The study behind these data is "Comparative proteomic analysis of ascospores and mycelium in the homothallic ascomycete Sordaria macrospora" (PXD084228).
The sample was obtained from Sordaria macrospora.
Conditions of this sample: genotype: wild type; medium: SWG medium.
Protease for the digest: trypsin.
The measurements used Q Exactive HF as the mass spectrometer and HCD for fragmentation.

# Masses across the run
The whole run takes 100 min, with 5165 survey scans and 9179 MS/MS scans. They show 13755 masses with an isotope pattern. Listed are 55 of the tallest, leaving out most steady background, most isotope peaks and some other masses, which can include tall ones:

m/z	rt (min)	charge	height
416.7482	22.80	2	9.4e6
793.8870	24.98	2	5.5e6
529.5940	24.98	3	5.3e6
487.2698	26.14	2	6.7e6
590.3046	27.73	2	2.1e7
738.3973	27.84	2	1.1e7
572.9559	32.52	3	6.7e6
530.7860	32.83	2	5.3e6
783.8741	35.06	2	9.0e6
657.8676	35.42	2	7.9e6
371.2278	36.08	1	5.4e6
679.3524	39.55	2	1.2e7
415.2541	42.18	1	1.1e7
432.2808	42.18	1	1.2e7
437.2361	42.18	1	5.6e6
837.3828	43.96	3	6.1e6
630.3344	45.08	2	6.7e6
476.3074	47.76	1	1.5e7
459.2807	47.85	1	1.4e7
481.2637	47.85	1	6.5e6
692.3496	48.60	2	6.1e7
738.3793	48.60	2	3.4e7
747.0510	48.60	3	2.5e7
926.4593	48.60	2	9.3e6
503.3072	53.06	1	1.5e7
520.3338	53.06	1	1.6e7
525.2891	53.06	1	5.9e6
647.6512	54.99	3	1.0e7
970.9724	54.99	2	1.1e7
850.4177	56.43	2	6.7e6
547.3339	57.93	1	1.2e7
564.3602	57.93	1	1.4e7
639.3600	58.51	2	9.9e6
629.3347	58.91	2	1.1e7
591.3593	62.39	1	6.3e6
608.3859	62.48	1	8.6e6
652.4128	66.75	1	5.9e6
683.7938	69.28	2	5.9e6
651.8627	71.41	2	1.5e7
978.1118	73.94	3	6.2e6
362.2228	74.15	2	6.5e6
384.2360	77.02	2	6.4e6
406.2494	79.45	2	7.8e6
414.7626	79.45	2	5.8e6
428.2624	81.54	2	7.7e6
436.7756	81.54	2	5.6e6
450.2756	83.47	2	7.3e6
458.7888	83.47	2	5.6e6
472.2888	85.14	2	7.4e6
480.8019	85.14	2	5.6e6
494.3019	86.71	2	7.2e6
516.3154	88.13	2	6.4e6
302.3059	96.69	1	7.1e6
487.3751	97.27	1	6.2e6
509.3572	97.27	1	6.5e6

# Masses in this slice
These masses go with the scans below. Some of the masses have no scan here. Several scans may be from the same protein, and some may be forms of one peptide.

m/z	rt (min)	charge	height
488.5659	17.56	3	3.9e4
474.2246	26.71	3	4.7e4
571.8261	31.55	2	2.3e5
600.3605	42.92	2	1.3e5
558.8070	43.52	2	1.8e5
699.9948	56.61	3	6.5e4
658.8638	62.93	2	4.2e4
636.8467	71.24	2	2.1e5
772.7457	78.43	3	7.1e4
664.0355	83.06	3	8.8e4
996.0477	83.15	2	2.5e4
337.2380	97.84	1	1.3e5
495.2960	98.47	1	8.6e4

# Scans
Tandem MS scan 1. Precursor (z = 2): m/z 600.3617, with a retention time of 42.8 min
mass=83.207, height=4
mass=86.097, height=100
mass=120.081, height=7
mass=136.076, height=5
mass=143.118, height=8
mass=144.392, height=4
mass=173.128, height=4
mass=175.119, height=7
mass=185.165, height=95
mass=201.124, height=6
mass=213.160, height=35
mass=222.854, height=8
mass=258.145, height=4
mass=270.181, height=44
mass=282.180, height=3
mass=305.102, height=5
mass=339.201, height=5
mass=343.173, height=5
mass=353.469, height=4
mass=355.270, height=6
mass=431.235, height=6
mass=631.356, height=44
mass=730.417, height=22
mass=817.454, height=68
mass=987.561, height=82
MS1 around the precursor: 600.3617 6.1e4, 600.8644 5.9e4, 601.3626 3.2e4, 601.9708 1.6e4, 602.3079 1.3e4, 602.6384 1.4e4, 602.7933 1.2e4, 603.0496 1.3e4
Ion assignments: 86.097: immonium L/I | 173.128: LS-CO internal | 175.119: y1 | 185.165: a2 | 201.124: LS internal | 213.160: b2 | 258.145: GLS internal | 270.181: b3 | 343.173: y3-NH3 | 431.235: y4 | 631.356: y6 | 730.417: y7 | 817.454: y8 | 987.561: y10
Putative peptide: IVGLSVSLANAR (very high)
Protein: RNA helicase (SMACR_04342, A0A8S9A3V3)

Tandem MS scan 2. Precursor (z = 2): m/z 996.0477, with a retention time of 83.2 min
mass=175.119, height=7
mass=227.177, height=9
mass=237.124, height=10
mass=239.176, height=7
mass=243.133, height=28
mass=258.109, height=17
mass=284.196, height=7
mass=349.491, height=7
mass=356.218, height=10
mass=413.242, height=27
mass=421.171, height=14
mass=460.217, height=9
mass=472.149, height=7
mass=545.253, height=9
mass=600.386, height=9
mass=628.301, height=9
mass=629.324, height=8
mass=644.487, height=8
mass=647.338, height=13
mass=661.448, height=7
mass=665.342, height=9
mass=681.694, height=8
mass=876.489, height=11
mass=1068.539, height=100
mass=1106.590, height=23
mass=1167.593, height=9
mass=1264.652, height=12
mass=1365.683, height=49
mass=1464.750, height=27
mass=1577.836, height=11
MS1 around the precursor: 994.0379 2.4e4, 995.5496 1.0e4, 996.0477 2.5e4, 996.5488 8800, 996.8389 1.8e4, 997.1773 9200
Ion assignments: 175.119: y1 | 284.196: b3 | 356.218: ILE internal | 413.242: b4 | 600.386: y5 | 876.489: y7 | 1106.590: y9 | 1264.652: y11 | 1365.683: y12 | 1464.750: y13 | 1577.836: y14
Putative peptide: GILEIVTSATEFEAIQIR at M+1 (very high)
Protein: RNA helicase (SMACR_04342, A0A8S9A3V3)

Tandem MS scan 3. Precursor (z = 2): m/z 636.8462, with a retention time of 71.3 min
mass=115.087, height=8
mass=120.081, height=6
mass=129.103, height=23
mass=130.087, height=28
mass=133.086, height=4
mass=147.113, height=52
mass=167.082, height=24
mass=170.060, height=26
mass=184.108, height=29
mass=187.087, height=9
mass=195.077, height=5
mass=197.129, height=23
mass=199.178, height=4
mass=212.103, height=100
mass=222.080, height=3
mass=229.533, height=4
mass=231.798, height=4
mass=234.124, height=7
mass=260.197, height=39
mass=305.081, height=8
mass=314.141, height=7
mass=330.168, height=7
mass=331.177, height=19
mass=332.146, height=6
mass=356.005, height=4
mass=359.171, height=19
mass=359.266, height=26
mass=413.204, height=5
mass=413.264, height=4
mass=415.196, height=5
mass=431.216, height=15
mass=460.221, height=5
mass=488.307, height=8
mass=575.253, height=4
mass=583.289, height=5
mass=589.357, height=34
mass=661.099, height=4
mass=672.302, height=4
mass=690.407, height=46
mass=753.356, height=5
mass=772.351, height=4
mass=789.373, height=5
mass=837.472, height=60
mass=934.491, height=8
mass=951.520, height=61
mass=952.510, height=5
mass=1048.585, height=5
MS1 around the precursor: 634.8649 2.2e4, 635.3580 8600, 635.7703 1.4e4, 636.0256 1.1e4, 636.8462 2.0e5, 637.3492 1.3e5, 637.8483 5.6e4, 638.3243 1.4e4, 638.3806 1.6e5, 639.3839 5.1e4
Ion assignments: 120.081: immonium F | 129.103: y1-H2O | 130.087: y1-NH3 | 147.113: y1 | 184.108: PN-CO internal | 197.129: a2 | 212.103: PN internal | 260.197: y2 | 330.168: TEV internal | 332.146: TTE internal | 359.171: PNF internal | 359.266: y3 | 431.216: TTEV internal | 460.221: PNFT internal | 488.307: y4 | 583.289: b5 | 589.357: y5 | 690.407: y6 | 837.472: y7 | 934.491: y8-NH3 | 951.520: y8
Putative peptide: (pyro)-QIPNFTTEVIK (very high)
Protein: RNA helicase (SMACR_04342, A0A8S9A3V3)

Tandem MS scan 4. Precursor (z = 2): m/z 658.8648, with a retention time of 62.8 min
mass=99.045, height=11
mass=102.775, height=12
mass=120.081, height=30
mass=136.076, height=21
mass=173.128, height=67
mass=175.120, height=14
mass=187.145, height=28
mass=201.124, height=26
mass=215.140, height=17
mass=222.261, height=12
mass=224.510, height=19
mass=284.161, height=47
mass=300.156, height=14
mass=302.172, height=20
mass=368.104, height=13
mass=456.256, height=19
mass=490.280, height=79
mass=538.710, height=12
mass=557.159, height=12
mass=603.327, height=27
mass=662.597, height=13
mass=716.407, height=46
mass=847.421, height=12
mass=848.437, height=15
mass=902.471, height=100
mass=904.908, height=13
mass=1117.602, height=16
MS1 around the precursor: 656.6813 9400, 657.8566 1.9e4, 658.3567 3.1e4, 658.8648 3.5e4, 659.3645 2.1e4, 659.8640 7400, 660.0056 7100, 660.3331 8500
Ion assignments: 120.081: immonium F | 173.128: a2 | 175.120: y1 | 187.145: LT-CO internal | 201.124: b2 | 215.140: LT internal | 284.161: b3-H2O | 300.156: LGE internal | 302.172: b3 | 456.256: y4 | 603.327: y5 | 716.407: y6 | 902.471: y8
Putative peptide: SLTLGELFPSPR (very high)
Protein: Uncharacterized protein (SMACR_03711, A0A8S8ZWA2)

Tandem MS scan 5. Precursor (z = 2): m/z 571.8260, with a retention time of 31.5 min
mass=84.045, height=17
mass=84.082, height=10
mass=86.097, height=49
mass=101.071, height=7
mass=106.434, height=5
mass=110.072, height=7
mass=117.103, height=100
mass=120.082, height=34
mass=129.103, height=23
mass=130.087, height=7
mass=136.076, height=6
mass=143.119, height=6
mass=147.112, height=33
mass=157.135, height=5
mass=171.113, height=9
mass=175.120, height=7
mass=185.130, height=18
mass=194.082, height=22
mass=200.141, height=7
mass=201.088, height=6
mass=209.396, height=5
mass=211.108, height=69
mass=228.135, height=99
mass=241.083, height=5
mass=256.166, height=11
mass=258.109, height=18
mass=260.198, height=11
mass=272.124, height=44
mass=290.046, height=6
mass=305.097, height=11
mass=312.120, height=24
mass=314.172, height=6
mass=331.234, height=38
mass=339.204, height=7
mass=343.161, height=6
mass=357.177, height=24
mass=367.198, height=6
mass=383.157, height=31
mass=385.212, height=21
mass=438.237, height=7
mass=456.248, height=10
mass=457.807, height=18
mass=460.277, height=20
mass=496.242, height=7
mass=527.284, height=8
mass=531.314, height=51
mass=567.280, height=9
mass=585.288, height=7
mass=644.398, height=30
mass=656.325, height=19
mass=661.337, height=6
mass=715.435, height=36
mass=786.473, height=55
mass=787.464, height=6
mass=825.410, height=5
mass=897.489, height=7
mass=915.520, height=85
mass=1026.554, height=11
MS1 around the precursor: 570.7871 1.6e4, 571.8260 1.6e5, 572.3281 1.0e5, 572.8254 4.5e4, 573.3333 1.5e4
Ion assignments: 84.045: immonium E-H2O | 84.082: immonium K-NH3 | 86.097: immonium L/I | 101.071: immonium Q | 129.103: y1-H2O | 130.087: y1-NH3 | 147.112: y1 | 157.135: AL-CO internal | 185.130: AL internal | 200.141: a2 | 201.088: EA internal | 211.108: b2-NH3 | 228.135: b2 | 256.166: AAL internal | 258.109: QE internal | 260.198: y2 | 272.124: EAA internal | 314.172: LAE internal | 331.234: y3 | 357.177: b3 | 385.212: EAAL internal | 460.277: y4 | 531.314: y5 | 644.398: y6 | 715.435: y7 | 786.473: y8 | 915.520: y9 | 1026.554: y10-NH3
Putative peptide: VQEAALAEALK (very high)
Protein: RNA helicase (SMACR_04342, A0A8S9A3V3)

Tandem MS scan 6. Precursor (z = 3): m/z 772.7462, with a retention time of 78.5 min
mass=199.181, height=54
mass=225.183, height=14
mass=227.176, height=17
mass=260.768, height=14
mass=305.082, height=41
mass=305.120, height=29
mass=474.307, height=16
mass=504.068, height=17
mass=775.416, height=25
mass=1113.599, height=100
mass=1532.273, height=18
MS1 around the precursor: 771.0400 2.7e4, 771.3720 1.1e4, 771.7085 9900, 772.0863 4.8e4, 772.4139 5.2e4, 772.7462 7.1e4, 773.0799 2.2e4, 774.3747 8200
Ion assignments: 199.181: a2 | 227.176: b2 | 474.307: y4 | 775.416: y6 | 1113.599: y9
Putative peptide: LLEQGDLIM(ox)ATPLQWDVLSR at M+2 (low)
Protein: RNA helicase (SMACR_04342, A0A8S9A3V3), if the peptide is right

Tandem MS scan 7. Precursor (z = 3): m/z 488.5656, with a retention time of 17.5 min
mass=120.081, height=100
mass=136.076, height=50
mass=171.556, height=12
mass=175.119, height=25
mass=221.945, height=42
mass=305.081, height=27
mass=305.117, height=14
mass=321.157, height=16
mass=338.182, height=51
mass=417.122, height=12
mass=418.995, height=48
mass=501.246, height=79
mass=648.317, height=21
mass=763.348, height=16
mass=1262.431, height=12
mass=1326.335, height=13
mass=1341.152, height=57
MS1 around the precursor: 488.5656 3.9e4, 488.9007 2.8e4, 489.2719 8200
Ion assignments: 120.081: immonium F | 136.076: immonium Y | 175.119: y1 | 321.157: y2-NH3 | 338.182: y2 | 501.246: y3 | 648.317: y4 | 763.348: y5
Putative peptide: KKEEADDFYYR (very high)
Protein: Mannosyl-oligosaccharide glucosidase (SMACR_02453, A0A8S8ZVH8)

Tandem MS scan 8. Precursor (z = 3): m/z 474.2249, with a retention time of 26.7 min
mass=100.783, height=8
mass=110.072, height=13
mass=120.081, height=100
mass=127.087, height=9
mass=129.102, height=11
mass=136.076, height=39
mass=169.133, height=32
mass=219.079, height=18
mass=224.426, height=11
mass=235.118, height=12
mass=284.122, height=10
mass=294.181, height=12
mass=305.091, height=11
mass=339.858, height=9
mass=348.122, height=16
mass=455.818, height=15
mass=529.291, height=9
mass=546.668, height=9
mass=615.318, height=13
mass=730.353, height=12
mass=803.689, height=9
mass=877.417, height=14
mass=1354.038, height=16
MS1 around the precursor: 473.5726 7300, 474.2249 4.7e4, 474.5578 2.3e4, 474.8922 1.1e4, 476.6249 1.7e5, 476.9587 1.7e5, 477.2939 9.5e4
Ion assignments: 110.072: immonium H | 120.081: immonium F | 129.102: y1-H2O | 219.079: b2 | 235.118: PH internal | 284.122: b3-CH4SO | 294.181: y2 | 348.122: b3 | 615.318: y5 | 730.353: y6 | 877.417: y7
Putative peptide: M(ox)AEPVFDSPHFK (very high)
Protein: RNA helicase (SMACR_04342, A0A8S9A3V3)

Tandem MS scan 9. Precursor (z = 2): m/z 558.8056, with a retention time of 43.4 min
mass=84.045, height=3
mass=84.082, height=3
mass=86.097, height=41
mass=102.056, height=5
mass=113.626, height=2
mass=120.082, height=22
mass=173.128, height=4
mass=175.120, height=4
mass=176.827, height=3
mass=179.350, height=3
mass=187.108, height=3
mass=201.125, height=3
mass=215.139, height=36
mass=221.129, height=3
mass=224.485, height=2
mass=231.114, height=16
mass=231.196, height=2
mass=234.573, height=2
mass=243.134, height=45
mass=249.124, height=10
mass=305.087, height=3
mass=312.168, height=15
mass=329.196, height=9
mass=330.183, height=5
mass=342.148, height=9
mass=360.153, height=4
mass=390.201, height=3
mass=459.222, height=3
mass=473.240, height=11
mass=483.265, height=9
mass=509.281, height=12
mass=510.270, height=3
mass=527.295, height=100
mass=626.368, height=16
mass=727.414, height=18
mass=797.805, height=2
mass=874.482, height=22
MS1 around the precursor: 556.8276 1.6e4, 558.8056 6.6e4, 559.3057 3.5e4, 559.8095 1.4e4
Ion assignments: 84.045: immonium E-H2O | 86.097: immonium L/I | 102.056: immonium E | 120.082: immonium F | 173.128: TV-CO internal | 175.120: y1 | 201.125: TV internal | 215.139: a2 | 221.129: FT-CO internal | 231.114: FT-H2O internal | 243.134: b2 | 249.124: FT internal | 312.168: y3-NH3 | 329.196: y3 | 390.201: b3 | 473.240: b4-H2O | 509.281: y5-H2O | 510.270: y5-NH3 | 527.295: y5 | 626.368: y6 | 727.414: y7 | 874.482: y8
Putative peptide: LEFTVPTPGR (very high)
Protein: RNA helicase (SMACR_04342, A0A8S9A3V3)

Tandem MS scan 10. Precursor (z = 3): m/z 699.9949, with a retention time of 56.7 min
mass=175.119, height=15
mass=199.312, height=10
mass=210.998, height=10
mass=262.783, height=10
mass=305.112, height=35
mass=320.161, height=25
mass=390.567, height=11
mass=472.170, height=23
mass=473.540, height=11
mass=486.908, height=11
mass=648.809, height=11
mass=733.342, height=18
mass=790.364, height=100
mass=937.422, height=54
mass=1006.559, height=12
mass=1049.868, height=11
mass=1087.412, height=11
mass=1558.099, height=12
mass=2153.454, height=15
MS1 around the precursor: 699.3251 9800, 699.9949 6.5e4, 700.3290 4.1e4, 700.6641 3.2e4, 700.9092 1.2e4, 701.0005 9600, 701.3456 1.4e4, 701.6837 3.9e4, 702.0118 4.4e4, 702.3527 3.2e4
Ion assignments: 175.119: y1 | 320.161: b3 | 472.170: PGDSD internal | 733.342: y6 | 790.364: y7 | 937.422: y8
Putative peptide: VGYVPGDSDTGLFGGNSNWR (high)
Protein: Mannosyl-oligosaccharide glucosidase (SMACR_02453, A0A8S8ZVH8)

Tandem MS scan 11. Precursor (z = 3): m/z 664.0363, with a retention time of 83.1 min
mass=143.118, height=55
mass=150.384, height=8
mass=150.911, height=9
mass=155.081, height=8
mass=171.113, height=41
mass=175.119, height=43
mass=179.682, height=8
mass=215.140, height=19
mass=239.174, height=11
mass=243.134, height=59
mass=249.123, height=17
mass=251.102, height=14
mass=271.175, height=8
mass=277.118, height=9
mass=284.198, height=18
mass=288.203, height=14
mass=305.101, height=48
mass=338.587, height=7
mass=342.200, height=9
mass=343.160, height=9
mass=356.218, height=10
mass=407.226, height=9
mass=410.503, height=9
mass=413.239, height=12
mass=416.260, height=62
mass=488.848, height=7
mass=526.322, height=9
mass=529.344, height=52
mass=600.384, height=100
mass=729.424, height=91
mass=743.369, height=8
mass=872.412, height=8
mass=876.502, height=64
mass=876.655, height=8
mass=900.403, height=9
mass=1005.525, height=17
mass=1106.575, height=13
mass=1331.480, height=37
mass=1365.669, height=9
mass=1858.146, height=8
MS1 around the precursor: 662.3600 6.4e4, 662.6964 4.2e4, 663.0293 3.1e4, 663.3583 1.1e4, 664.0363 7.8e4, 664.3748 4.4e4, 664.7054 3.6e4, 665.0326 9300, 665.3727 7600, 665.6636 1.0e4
Ion assignments: 143.118: a2 | 171.113: b2 | 175.119: y1 | 215.140: LE-CO internal | 243.134: LE internal | 249.123: EF-CO internal | 271.175: y2-NH3 | 277.118: EF internal | 284.198: b3 | 288.203: y2 | 342.200: EIV internal | 356.218: y6-H2O++ | 413.239: b4 | 416.260: y3 | 526.322: b5 | 529.344: y4 | 600.384: y5 | 729.424: y6 | 876.502: y7 | 1005.525: y8 | 1106.575: y9
Putative peptide: GILEIVTSATEFEAIQIR (very high)
Protein: RNA helicase (SMACR_04342, A0A8S9A3V3)

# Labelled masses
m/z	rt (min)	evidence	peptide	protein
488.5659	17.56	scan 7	KKEEADDFYYR	Mannosyl-oligosaccharide glucosidase (A0A8S8ZVH8)
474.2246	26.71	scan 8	M(ox)AEPVFDSPHFK	RNA helicase (A0A8S9A3V3)
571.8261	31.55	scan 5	VQEAALAEALK	RNA helicase (A0A8S9A3V3)
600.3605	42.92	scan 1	IVGLSVSLANAR	RNA helicase (A0A8S9A3V3)
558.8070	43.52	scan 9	LEFTVPTPGR	RNA helicase (A0A8S9A3V3)
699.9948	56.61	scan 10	VGYVPGDSDTGLFGGNSNWR	Mannosyl-oligosaccharide glucosidase (A0A8S8ZVH8)
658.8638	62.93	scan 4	SLTLGELFPSPR	Uncharacterized protein (A0A8S8ZWA2)
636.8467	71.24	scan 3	(pyro)-QIPNFTTEVIK	RNA helicase (A0A8S9A3V3)
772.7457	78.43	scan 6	LLEQGDLIM(ox)ATPLQWDVLSR at M+2 (uncertain)	RNA helicase (A0A8S9A3V3), if the peptide is right
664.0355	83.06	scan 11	GILEIVTSATEFEAIQIR	RNA helicase (A0A8S9A3V3)
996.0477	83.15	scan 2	GILEIVTSATEFEAIQIR at M+1	RNA helicase (A0A8S9A3V3)
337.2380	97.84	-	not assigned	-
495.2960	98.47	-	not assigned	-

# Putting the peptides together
- Scans 1, 2, 3, 5, 8, 9 and 11: 6 peptides of RNA helicase (SMACR_04342, A0A8S9A3V3). These scans cover residues 1541-1552, 1658-1668, 1899-1916, 1934-1945, 2016-2026 and 2158-2167 of its 2209 residues. Scan 6 may belong here too.
- Scans 7 and 10: 2 peptides of Mannosyl-oligosaccharide glucosidase (SMACR_02453, A0A8S8ZVH8). These scans cover residues 361-371 and 769-788 of its 1047 residues.